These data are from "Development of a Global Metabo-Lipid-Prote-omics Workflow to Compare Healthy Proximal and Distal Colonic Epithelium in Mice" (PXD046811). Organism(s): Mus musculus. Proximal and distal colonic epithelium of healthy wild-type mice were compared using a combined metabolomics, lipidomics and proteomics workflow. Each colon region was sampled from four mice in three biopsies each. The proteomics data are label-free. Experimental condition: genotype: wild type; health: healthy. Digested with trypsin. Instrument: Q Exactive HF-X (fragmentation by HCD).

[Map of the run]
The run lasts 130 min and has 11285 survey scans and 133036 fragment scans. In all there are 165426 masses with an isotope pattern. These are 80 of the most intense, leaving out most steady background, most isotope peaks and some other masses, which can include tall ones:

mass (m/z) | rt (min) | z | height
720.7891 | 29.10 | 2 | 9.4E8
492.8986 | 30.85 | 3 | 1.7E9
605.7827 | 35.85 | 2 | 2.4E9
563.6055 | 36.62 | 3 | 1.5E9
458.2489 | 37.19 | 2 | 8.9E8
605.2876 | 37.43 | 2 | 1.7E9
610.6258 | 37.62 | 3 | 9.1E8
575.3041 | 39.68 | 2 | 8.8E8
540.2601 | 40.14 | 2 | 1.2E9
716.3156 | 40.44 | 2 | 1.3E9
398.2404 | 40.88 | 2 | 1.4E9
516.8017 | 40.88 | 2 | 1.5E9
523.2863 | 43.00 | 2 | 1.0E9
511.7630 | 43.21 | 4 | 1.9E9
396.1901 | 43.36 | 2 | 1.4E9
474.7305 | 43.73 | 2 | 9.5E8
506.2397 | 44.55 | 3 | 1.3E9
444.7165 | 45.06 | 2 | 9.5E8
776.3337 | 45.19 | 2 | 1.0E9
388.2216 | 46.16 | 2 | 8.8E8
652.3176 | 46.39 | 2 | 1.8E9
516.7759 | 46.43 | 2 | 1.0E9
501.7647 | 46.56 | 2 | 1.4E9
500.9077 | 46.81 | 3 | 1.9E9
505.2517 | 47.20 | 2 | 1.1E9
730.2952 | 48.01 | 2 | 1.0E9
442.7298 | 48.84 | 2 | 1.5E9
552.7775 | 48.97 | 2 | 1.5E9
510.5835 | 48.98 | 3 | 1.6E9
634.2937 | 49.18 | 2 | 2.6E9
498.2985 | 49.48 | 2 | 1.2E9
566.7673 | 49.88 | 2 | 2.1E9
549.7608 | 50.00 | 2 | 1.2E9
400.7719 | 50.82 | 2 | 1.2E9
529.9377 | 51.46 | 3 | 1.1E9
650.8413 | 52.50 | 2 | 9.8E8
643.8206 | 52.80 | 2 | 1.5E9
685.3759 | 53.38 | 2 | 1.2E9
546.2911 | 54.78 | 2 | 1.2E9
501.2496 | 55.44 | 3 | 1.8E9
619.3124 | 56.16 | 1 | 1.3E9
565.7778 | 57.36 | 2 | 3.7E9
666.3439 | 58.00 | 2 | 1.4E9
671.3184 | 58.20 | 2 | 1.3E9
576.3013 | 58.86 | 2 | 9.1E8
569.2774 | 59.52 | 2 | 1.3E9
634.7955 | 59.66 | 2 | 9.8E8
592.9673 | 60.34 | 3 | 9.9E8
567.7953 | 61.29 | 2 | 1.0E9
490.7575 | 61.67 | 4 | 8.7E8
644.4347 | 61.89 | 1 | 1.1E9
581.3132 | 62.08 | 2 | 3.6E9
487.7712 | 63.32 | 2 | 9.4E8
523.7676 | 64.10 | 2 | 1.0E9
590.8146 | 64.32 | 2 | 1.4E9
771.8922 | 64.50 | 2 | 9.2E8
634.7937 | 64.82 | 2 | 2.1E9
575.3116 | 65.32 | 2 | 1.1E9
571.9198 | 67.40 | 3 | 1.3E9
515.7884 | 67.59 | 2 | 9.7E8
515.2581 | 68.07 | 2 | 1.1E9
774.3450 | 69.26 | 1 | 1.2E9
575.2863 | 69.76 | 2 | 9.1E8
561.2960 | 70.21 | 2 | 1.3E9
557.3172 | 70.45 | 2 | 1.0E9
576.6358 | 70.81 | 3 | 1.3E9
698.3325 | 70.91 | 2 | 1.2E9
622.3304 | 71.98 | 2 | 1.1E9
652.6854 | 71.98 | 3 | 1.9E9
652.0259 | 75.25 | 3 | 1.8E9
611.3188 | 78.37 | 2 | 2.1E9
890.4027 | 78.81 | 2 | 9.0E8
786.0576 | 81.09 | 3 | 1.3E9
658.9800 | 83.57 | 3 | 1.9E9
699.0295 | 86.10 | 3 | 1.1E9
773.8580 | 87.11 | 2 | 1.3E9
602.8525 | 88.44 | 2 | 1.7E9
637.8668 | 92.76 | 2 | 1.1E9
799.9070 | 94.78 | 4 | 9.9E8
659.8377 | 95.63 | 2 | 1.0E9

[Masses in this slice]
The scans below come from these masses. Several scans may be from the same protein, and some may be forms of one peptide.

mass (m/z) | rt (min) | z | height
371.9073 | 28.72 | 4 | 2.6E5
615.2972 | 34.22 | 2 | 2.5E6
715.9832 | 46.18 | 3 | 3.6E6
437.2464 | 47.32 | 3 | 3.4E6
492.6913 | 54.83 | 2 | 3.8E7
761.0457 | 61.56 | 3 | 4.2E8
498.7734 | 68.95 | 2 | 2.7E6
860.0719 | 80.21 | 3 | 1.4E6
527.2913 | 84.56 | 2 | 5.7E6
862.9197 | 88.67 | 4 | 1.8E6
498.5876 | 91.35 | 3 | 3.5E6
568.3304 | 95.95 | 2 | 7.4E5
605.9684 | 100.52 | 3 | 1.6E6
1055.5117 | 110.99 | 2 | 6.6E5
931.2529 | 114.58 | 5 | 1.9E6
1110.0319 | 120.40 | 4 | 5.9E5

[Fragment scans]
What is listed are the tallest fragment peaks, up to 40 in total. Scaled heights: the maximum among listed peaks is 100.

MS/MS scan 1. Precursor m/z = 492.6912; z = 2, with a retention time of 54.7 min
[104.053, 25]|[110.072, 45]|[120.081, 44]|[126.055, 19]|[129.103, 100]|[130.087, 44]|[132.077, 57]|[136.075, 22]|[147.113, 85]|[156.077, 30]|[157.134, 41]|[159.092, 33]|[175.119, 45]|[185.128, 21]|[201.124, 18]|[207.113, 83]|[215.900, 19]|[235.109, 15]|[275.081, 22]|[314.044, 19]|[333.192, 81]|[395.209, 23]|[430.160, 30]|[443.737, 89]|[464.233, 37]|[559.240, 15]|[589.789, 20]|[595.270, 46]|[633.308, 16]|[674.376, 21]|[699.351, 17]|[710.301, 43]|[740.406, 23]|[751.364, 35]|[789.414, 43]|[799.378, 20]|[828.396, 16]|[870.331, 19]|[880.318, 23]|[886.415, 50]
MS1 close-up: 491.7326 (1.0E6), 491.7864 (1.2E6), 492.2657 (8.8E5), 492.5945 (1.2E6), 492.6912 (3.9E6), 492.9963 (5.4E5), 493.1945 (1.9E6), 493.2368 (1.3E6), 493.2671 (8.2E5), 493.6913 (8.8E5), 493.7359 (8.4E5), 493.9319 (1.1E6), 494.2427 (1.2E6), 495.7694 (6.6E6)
What each peak is:
104.053 immonium M
129.103 y(1)-H2O
130.087 y(1)-NH3
147.113 y(1)
159.092 immonium W
275.081 b(2)
333.192 y(2)
464.233 y(3)
595.270 y(4)
710.301 y(5)
870.331 y(6)
Proposed sequence: NC[+57.0215]DMMWK
Probability correct: 0.99
From: Dihydropteridine reductase (Qdpr, Q8BVI4)

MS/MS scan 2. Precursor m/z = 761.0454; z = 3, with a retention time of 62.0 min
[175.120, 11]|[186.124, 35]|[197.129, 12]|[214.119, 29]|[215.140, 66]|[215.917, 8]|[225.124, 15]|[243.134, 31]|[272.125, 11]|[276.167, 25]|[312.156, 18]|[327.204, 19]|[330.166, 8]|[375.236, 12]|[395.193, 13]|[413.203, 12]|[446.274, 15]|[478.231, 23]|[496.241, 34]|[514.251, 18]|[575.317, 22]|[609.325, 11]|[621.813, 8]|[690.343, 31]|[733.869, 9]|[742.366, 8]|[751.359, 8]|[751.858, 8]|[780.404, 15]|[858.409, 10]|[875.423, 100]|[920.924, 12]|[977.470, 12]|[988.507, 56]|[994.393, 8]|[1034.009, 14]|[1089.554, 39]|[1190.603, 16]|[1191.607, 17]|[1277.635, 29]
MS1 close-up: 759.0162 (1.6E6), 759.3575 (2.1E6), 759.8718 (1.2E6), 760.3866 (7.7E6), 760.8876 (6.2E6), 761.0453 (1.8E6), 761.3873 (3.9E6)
What each peak is: -
Proposed sequence: not identified

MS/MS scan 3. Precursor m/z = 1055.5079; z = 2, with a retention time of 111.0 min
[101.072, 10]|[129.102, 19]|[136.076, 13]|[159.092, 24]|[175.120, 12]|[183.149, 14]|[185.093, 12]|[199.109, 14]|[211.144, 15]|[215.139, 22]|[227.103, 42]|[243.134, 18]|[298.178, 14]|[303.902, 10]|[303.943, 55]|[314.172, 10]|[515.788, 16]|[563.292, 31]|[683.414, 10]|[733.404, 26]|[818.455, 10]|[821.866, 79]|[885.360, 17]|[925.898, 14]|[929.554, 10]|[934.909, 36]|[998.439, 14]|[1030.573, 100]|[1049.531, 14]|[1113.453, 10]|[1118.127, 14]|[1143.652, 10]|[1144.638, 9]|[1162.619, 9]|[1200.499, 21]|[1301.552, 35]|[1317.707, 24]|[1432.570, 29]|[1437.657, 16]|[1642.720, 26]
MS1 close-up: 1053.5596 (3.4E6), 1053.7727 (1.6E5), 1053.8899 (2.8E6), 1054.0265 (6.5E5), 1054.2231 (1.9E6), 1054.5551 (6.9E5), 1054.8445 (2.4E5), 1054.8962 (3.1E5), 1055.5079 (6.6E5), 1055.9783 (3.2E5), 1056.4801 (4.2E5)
What each peak is:
175.120 y(1)
818.455 y(7)
1049.531 y(9)
1162.619 y(10)
1437.657 y(12)
Proposed sequence: ALSSSNIDC[+57.0215]LC[+57.0215]AMINLATR
Probability correct: 0.90
From: Conserved oligomeric Golgi complex subunit 4 (Cog4, Q8R1U1)

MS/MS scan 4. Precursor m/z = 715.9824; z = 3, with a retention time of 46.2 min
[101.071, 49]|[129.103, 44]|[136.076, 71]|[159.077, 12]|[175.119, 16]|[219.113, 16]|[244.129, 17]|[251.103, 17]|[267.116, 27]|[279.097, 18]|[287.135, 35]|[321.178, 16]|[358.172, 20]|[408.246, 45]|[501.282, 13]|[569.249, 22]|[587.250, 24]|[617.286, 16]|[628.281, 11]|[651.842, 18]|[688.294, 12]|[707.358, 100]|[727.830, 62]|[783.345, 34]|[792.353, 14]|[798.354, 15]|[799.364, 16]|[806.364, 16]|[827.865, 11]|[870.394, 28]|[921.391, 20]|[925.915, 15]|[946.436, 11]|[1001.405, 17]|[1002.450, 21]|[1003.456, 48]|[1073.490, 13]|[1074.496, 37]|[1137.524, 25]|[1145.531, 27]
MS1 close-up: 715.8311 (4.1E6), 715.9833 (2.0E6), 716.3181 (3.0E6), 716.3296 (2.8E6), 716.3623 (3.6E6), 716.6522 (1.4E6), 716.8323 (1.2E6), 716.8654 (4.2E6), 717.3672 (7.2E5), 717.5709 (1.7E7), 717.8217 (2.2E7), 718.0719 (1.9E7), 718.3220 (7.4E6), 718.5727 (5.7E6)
What each peak is:
101.071 immonium Q
136.076 immonium Y
175.119 y(1)
251.103 a(2)
279.097 b(2)
727.830 y(13)²⁺
783.345 y(14)-H2O²⁺
792.353 y(14)²⁺
806.364 y(7)
870.394 y(16)²⁺
921.391 y(8)
925.915 y(17)-NH3²⁺
Proposed sequence: YDQGVEPADHLDGSTEEQR
Probability correct: 0.90
From: Isoform 1 of Harmonin (Ush1c, Q9ES64-3) (or a close relative)
Likely co-fragmented peptide: TGQAAGFSYTDANK, 2+, precursor 715.83. Ions: b(2) 159.077, b(3) 287.135, b(4) 358.172, y(9) 1002.450, y(10) 1073.490

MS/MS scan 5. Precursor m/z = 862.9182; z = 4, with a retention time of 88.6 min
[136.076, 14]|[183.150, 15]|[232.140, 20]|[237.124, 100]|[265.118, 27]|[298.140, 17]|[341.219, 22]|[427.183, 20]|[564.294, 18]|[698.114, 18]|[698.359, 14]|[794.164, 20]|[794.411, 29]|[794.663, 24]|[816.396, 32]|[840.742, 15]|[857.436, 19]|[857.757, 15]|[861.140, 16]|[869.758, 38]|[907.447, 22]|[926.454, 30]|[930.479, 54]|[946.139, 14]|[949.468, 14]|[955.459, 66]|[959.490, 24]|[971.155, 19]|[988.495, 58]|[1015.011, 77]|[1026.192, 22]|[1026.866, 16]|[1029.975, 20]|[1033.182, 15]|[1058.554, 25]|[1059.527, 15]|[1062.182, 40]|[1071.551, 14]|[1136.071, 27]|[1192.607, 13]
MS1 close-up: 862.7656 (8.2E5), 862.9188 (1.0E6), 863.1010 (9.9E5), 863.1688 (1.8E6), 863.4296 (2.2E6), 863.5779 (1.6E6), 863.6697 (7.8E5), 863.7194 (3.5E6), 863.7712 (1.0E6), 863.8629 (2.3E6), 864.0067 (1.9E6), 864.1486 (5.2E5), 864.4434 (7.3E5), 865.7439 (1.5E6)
What each peak is:
136.076 immonium Y
232.140 y(2)
237.124 a(2)
265.118 b(2)
298.140 int(PAE)
341.219 int(QVI)
564.294 y(10)²⁺
869.758 b(22)³⁺
971.155 y(26)³⁺
1029.975 y(18)²⁺
1033.182 y(27)³⁺
1062.182 y(28)³⁺
1136.071 y(20)²⁺
1192.607 y(21)²⁺
Proposed sequence: TYSWDNAQVILVGNKC[+57.0215]DLEDERVVPAEDGR
Probability correct: 0.90
From: Ras-related protein Rab-3D (Rab3d, P35276)

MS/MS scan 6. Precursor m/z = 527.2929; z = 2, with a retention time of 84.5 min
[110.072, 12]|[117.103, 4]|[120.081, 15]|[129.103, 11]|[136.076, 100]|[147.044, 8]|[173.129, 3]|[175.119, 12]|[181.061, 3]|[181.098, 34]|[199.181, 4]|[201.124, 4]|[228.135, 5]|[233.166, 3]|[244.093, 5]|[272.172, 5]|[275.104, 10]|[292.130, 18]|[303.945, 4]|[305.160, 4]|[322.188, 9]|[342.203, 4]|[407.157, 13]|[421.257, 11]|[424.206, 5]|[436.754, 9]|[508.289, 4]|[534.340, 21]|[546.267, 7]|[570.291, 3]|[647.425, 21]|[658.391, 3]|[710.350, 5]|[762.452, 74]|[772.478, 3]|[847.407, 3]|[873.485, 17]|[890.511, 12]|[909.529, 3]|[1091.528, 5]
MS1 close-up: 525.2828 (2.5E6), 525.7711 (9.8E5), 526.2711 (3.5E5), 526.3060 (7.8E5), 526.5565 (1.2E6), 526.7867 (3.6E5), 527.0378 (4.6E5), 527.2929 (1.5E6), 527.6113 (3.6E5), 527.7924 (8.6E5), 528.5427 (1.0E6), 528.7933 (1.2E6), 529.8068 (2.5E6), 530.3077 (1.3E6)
What each peak is:
120.081 immonium F
136.076 immonium Y
175.119 y(1)
244.093 int(QD)
275.104 b(2)-NH3
292.130 b(2)
305.160 y(2)-NH3
322.188 y(2)
342.203 int(DIL)
407.157 b(3)
421.257 y(3)
436.754 y(7)-H2O²⁺
534.340 y(4)
647.425 y(5)
762.452 y(6)
873.485 y(7)-NH3
890.511 y(7)
Proposed sequence: YQDILVFR
Probability correct: 0.99
From: Spermidine synthase (Srm, Q64674)
Likely co-fragmented peptide: VQFIPFHSDLGYR, 3+, precursor 526.94. Ions: b(2) 228.135, y(4) 508.289, y(6) 710.350, y(7) 847.407, y(9) 1091.528

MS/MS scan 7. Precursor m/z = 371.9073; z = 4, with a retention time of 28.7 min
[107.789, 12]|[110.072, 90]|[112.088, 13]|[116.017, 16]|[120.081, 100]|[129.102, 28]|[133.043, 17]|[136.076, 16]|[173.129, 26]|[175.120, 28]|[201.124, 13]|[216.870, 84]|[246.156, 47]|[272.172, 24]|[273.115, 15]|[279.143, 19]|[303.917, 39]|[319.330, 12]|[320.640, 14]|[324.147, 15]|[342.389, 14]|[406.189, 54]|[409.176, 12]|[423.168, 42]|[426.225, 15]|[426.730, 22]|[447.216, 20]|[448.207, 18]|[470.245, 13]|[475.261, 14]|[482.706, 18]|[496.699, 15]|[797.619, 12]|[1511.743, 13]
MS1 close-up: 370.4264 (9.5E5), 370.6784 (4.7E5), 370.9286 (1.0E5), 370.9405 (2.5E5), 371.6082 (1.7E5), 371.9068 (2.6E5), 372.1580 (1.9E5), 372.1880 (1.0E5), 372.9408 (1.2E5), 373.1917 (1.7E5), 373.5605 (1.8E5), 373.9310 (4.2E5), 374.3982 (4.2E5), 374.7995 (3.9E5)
What each peak is:
110.072 immonium H
112.088 immonium R-NH3
120.081 immonium F
133.043 immonium C(cam)
175.120 y(1)
246.156 y(2)
324.147 b(2)
406.189 y(3)
423.168 b(6)²⁺
496.699 b(7)²⁺
Proposed sequence: HWHHSC[+57.0215]FSC[+57.0215]AR
Probability correct: 0.99
From: Four and a half LIM domains protein 3 (Fhl3, Q9R059)

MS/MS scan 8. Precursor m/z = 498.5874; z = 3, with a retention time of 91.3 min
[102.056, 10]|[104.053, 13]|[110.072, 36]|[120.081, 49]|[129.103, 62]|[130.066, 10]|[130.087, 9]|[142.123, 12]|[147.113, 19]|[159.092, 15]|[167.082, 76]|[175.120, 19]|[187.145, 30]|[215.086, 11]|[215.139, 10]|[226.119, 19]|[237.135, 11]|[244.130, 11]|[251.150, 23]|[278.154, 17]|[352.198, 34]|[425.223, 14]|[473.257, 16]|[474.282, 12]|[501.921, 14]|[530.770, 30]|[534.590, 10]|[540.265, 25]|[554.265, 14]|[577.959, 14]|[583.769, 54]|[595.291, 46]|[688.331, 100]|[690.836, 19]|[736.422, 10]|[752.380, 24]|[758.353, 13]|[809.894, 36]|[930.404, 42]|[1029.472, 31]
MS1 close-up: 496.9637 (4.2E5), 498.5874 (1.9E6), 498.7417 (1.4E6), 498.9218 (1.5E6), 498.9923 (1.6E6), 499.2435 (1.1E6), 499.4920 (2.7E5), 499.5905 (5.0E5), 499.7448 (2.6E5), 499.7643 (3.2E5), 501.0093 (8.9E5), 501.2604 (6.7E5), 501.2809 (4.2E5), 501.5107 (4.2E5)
What each peak is:
102.056 immonium E
104.053 immonium M
110.072 immonium H
120.081 immonium F
129.103 y(1)-H2O
130.087 y(1)-NH3
147.113 y(1)
187.145 a(2)
215.139 b(2)
278.154 y(2)
352.198 int(TLH)
425.223 y(3)
554.265 y(4)
583.769 y(10)²⁺
690.836 y(12)²⁺
758.353 y(6)
930.404 y(8)
1029.472 y(9)
Proposed sequence: LTLHVGDGFEFMK
Probability correct: 0.99
From: Spermidine synthase (Srm, Q64674)

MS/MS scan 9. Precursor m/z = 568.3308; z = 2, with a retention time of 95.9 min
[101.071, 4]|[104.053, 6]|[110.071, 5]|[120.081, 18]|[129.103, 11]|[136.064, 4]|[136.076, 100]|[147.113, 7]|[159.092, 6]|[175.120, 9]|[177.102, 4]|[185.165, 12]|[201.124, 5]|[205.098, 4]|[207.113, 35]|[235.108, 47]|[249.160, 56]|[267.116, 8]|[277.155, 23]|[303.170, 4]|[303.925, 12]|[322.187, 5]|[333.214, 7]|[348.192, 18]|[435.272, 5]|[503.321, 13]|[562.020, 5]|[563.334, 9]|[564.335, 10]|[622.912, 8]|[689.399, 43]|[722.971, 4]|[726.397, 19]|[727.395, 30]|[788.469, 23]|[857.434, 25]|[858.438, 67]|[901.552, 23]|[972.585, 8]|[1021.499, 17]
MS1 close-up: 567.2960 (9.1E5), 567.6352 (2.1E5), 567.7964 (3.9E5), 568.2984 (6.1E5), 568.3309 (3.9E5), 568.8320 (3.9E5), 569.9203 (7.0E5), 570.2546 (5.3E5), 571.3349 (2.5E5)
What each peak is:
129.103 y(1)-H2O
136.076 immonium Y
147.113 y(1)
159.092 immonium W
201.124 int(LS)
207.113 a(2)
235.108 b(2)
333.214 y(3)
348.192 b(3)
503.321 y(5)
689.399 y(6)
788.469 y(7)
901.552 y(8)
972.585 y(9)
Proposed sequence: YALVWGLSVK
Probability correct: 0.99
From: Developmentally-regulated GTP-binding protein 1 (Drg1, P32233)
Likely co-fragmented peptide: LYMYQLFR, 2+, precursor 567.30. Ions: y(1) 175.120, b(2) 277.155, y(2) 322.187, y(3) 435.272, y(4) 563.334, y(5) 726.397, y(6) 857.434

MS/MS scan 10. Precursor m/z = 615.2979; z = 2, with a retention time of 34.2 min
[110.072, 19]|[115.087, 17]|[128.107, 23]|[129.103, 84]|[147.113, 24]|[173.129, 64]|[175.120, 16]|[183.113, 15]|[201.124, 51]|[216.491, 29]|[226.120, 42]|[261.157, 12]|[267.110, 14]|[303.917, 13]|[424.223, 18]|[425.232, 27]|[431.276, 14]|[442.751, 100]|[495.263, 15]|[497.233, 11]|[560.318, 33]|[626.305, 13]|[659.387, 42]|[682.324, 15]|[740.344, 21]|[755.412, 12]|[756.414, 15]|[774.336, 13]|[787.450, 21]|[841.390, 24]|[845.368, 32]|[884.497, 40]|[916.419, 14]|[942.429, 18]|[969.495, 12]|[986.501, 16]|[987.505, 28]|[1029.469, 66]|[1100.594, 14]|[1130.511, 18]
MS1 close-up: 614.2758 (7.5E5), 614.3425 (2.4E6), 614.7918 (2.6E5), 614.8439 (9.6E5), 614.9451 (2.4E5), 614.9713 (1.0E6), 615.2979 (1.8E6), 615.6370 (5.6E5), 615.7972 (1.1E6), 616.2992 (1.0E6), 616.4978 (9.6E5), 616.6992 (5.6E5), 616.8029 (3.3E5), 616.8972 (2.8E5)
What each peak is:
129.103 y(1)-H2O
147.113 y(1)
173.129 a(2)
183.113 b(2)-H2O
201.124 b(2)
261.157 y(2)
424.223 y(3)
495.263 y(4)
626.305 y(5)
740.344 y(6)
841.390 y(7)
942.429 y(8)
1029.469 y(9)
1130.511 y(10)
Proposed sequence: VTSTTNMAYNK
Probability correct: 0.99
From: PDZ and LIM domain protein 5 (Pdlim5, Q8CI51)

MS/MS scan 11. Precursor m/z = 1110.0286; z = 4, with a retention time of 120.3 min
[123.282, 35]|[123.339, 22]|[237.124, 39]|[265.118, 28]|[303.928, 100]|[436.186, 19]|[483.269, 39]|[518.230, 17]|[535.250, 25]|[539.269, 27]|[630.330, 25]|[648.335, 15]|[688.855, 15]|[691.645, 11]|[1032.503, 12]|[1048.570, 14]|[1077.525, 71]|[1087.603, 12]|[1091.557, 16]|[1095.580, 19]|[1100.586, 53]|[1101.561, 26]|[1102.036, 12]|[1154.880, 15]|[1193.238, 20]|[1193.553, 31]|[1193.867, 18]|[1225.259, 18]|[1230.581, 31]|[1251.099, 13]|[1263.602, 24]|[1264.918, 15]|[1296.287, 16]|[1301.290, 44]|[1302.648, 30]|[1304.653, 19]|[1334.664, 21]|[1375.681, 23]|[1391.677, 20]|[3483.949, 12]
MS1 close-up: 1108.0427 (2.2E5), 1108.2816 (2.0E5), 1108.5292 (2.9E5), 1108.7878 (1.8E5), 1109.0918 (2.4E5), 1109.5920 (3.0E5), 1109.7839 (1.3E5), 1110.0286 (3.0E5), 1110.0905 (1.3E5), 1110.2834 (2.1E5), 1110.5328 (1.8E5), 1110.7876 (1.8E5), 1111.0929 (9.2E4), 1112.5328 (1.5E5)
What each peak is:
237.124 a(2)
265.118 b(2)
436.186 b(4)
483.269 y(4)
518.230 b(5)-NH3
535.250 b(5)
539.269 y(9)²⁺
630.330 b(6)-H2O
648.335 b(6)
1077.525 y(9)
1193.553 y(20)-NH3²⁺
1230.581 y(31)³⁺
1263.602 y(32)³⁺
1301.290 y(33)³⁺
1304.653 y(11)
1375.681 y(12)
Proposed sequence: TYGNVLVLDGVIQC[+57.0215]TERDEFSYQEMIANLPLC[+57.0215]SHPNPR via the M+1 peak
Probability correct: 0.20
Not ruled out: TYGNVLVLDGVIQ[+0.9840]C[+57.0215]TERDEFSYQEMIANLPLC[+57.0215]SHPNPR (confidence 0.15); TYGNVLVLDGVIQC[+57.0215]TERDEFSYQ[+0.9840]EMIANLPLC[+57.0215]SHPNPR (confidence 0.15)
From: Spermidine synthase (Srm, Q64674), if the peptide is right

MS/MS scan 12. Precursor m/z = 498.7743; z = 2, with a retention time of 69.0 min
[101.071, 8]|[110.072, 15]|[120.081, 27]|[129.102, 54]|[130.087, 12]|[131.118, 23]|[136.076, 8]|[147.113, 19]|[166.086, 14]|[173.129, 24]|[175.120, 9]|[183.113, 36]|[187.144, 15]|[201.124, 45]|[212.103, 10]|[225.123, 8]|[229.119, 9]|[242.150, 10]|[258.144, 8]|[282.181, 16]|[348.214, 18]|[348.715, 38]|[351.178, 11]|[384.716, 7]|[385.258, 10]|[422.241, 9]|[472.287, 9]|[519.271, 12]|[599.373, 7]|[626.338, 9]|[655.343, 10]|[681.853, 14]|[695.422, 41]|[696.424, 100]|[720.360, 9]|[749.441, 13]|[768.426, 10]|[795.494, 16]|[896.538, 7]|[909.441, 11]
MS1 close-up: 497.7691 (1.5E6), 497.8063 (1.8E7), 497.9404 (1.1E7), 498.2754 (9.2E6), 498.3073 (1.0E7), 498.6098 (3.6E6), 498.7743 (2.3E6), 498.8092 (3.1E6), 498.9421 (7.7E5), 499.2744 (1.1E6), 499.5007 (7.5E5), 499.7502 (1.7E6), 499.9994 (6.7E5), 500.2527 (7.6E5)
What each peak is:
110.072 immonium H
129.102 y(1)-H2O
130.087 y(1)-NH3
147.113 y(1)
201.124 a(2)
229.119 b(2)
258.144 y(2)-H2O
384.716 y(6)²⁺
655.343 y(5)
768.426 y(6)
Proposed sequence: DIIHELEK
Probability correct: 0.90
From: BAR/IMD domain-containing adapter protein 2-like 1 (Baiap2l1, Q9DBJ3)

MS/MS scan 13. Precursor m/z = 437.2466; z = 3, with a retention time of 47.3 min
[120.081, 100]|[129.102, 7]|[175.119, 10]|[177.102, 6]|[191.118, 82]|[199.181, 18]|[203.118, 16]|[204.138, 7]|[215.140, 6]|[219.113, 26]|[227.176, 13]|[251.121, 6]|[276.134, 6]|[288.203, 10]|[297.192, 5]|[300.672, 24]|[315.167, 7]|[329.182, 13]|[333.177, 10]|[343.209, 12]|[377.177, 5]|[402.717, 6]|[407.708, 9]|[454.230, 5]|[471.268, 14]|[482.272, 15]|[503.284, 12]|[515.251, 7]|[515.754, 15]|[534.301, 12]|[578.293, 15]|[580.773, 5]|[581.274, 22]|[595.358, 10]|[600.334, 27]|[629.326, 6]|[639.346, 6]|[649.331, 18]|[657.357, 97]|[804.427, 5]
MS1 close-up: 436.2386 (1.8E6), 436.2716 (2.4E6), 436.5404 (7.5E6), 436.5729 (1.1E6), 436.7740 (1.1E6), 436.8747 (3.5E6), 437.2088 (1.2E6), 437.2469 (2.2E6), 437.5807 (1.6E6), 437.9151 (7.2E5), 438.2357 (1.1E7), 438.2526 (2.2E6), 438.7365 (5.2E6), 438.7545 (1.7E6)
What each peak is:
175.119 y(1)
215.140 a(2)
343.209 y(3)
471.268 y(5)
482.272 b(4)-H2O
534.301 y(10)²⁺
595.358 b(5)-H2O
Proposed sequence: ELTRLPEGAPAR
Probability correct: 0.90
From: Kelch repeat and BTB domain-containing protein 11 (Kbtbd11, Q8BNW9)
Likely co-fragmented peptide: AFGPGIEGK, 2+, precursor 438.24. Ions: b(2) 219.113, b(3) 276.134, y(3) 333.177, y(5) 503.284, y(6) 600.334, y(7) 657.357, y(8) 804.427

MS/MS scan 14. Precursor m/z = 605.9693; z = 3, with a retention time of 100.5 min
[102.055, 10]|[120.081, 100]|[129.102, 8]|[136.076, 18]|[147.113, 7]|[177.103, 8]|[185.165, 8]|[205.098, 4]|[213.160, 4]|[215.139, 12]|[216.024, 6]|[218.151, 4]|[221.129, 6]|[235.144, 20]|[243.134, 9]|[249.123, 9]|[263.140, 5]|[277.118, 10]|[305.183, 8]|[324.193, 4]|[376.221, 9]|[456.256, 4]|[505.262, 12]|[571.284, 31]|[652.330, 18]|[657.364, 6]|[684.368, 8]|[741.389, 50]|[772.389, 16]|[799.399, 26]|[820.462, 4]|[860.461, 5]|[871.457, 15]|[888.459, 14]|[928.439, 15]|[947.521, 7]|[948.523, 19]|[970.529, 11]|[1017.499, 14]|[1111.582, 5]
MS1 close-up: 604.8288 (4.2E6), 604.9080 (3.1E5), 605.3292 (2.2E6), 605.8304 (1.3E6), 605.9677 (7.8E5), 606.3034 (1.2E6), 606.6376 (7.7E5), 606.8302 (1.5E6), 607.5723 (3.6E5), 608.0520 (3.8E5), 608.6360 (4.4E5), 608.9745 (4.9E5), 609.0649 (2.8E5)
What each peak is:
102.055 immonium E
120.081 immonium F
129.102 y(1)-H2O
147.113 y(1)
177.103 int(GF-CO)
205.098 int(GF)
218.151 y(2)
249.123 int(FE-CO)
277.118 int(FE)
305.183 y(3)
376.221 y(4)
456.256 b(4)
505.262 y(5)
571.284 b(5)
652.330 y(6)
684.368 b(6)
741.389 b(7)
799.399 y(7)
860.461 a(8)
888.459 b(8)
928.439 y(8)
1017.499 b(9)
Proposed sequence: RLADDLGFEFFEASAK
Probability correct: 0.99
From: Ras-related protein Rab-3D (Rab3d, P35276)
Likely co-fragmented peptide: ELVVDFLSYK, 2+, precursor 606.83. Ions: b(2) 243.134, y(5) 657.364, y(6) 772.389, y(7) 871.457, y(8) 970.529

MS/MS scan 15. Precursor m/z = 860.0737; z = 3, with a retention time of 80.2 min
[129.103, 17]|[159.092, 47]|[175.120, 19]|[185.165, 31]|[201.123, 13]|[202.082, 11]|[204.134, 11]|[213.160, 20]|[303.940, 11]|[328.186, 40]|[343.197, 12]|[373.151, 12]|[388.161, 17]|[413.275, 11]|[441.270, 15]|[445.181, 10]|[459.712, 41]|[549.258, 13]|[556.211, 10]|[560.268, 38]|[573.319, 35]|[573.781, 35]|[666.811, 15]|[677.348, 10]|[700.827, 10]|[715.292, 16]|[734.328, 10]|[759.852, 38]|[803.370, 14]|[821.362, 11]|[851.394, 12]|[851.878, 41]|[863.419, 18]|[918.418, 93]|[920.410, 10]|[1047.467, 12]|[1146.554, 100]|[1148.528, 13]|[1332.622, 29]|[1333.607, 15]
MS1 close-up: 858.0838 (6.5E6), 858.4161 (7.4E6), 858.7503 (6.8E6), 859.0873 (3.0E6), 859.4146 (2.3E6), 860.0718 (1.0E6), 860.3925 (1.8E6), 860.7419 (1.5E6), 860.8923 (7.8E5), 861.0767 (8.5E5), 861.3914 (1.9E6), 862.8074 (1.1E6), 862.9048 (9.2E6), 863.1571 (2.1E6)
What each peak is:
129.103 y(1)-H2O
185.165 a(2)
204.134 y(2)
213.160 b(2)
328.186 b(3)
413.275 a(4)
441.270 b(4)
459.712 y(10)²⁺
560.268 y(6)
700.827 b(12)-H2O²⁺
734.328 y(8)
821.362 y(9)
918.418 y(10)
1047.467 y(11)
Proposed sequence: LVDIIC[+57.0215]DKMNESLEPSSSPGSN[+0.9840]GK
Probability correct: 0.85
From: Ras-related protein Rab-3D (Rab3d, P35276)

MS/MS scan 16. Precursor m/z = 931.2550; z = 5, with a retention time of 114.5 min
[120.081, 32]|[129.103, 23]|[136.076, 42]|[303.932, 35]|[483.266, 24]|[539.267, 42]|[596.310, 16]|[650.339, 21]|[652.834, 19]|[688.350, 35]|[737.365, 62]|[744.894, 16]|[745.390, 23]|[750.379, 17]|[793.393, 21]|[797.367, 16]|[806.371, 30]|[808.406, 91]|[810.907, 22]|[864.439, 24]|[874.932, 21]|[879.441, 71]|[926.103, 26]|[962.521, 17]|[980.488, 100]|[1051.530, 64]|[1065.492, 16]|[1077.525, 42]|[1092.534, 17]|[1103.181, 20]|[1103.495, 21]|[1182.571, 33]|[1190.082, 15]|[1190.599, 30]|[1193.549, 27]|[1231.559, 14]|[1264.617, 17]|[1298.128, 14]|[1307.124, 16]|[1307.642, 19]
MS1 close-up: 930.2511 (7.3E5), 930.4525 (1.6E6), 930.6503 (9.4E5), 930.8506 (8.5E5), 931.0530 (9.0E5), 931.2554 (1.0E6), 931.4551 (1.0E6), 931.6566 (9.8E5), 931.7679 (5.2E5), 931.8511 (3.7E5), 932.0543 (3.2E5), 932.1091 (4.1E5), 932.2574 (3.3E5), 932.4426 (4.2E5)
What each peak is:
120.081 immonium F
136.076 immonium Y
483.266 y(4)
539.267 y(9)²⁺
652.834 y(11)²⁺
688.350 y(12)²⁺
744.894 y(13)²⁺
745.390 y(13)²⁺ iso1
750.379 b(7)
793.393 b(21)³⁺
874.932 y(15)²⁺
962.521 b(9)
980.488 y(8)
1077.525 y(9)
1190.599 y(10)
1193.549 y(20)-NH3²⁺
1298.128 b(23)-NH3²⁺
Proposed sequence: SKTYGNVLVLDGVIQC[+57.0215]TERDEFSYQEMIANLPLC[+57.0215]SHPNPR via the M+1 peak
Probability correct: 0.40
Not ruled out: SKTYGNVLVLDGVIQ[+0.9840]C[+57.0215]TERDEFSYQEMIANLPLC[+57.0215]SHPNPR (confidence 0.30); SKTYGN[+0.9840]VLVLDGVIQC[+57.0215]TERDEFSYQEMIANLPLC[+57.0215]SHPNPR (confidence 0.10)
From: Spermidine synthase (Srm, Q64674), if the peptide is right

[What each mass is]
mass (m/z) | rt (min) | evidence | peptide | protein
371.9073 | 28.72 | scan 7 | HWHHSC[+57.0215]FSC[+57.0215]AR | Fhl3
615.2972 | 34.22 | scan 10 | VTSTTNMAYNK | Pdlim5
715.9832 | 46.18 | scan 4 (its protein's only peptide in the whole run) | YDQGVEPADHLDGSTEEQR | Ush1c (or a close relative) (rests on one peptide)
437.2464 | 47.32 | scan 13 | ELTRLPEGAPAR | Kbtbd11
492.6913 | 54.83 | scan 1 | NC[+57.0215]DMMWK | Qdpr
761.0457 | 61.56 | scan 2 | unknown | -
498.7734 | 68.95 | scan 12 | DIIHELEK | Baiap2l1
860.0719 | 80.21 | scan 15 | LVDIIC[+57.0215]DKMNESLEPSSSPGSN[+0.9840]GK | Rab3d
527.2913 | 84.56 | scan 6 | YQDILVFR | Srm
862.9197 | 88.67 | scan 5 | TYSWDNAQVILVGNKC[+57.0215]DLEDERVVPAEDGR | Rab3d
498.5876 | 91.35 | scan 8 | LTLHVGDGFEFMK | Srm
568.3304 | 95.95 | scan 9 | YALVWGLSVK | Drg1
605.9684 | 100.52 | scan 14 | RLADDLGFEFFEASAK | Rab3d
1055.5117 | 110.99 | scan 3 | ALSSSNIDC[+57.0215]LC[+57.0215]AMINLATR | Cog4
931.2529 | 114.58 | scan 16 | SKTYGNVLVLDGVIQC[+57.0215]TERDEFSYQEMIANLPLC[+57.0215]SHPNPR via the M+1 peak (only a guess) | Srm, if the peptide is right
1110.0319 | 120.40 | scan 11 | TYGNVLVLDGVIQC[+57.0215]TERDEFSYQEMIANLPLC[+57.0215]SHPNPR via the M+1 peak (only a guess) | Srm, if the peptide is right

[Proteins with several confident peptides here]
- Scans 5, 14 and 15: 3 peptides of Ras-related protein Rab-3D (Rab3d, P35276). These scans cover residues 122-167 and 179-202 of its 219 residues.
- Scans 6 and 8: 2 peptides of Spermidine synthase (Srm, Q64674). These scans cover residues 48-55 and 149-161 of its 302 residues. Scans 11 and 16 may belong here too.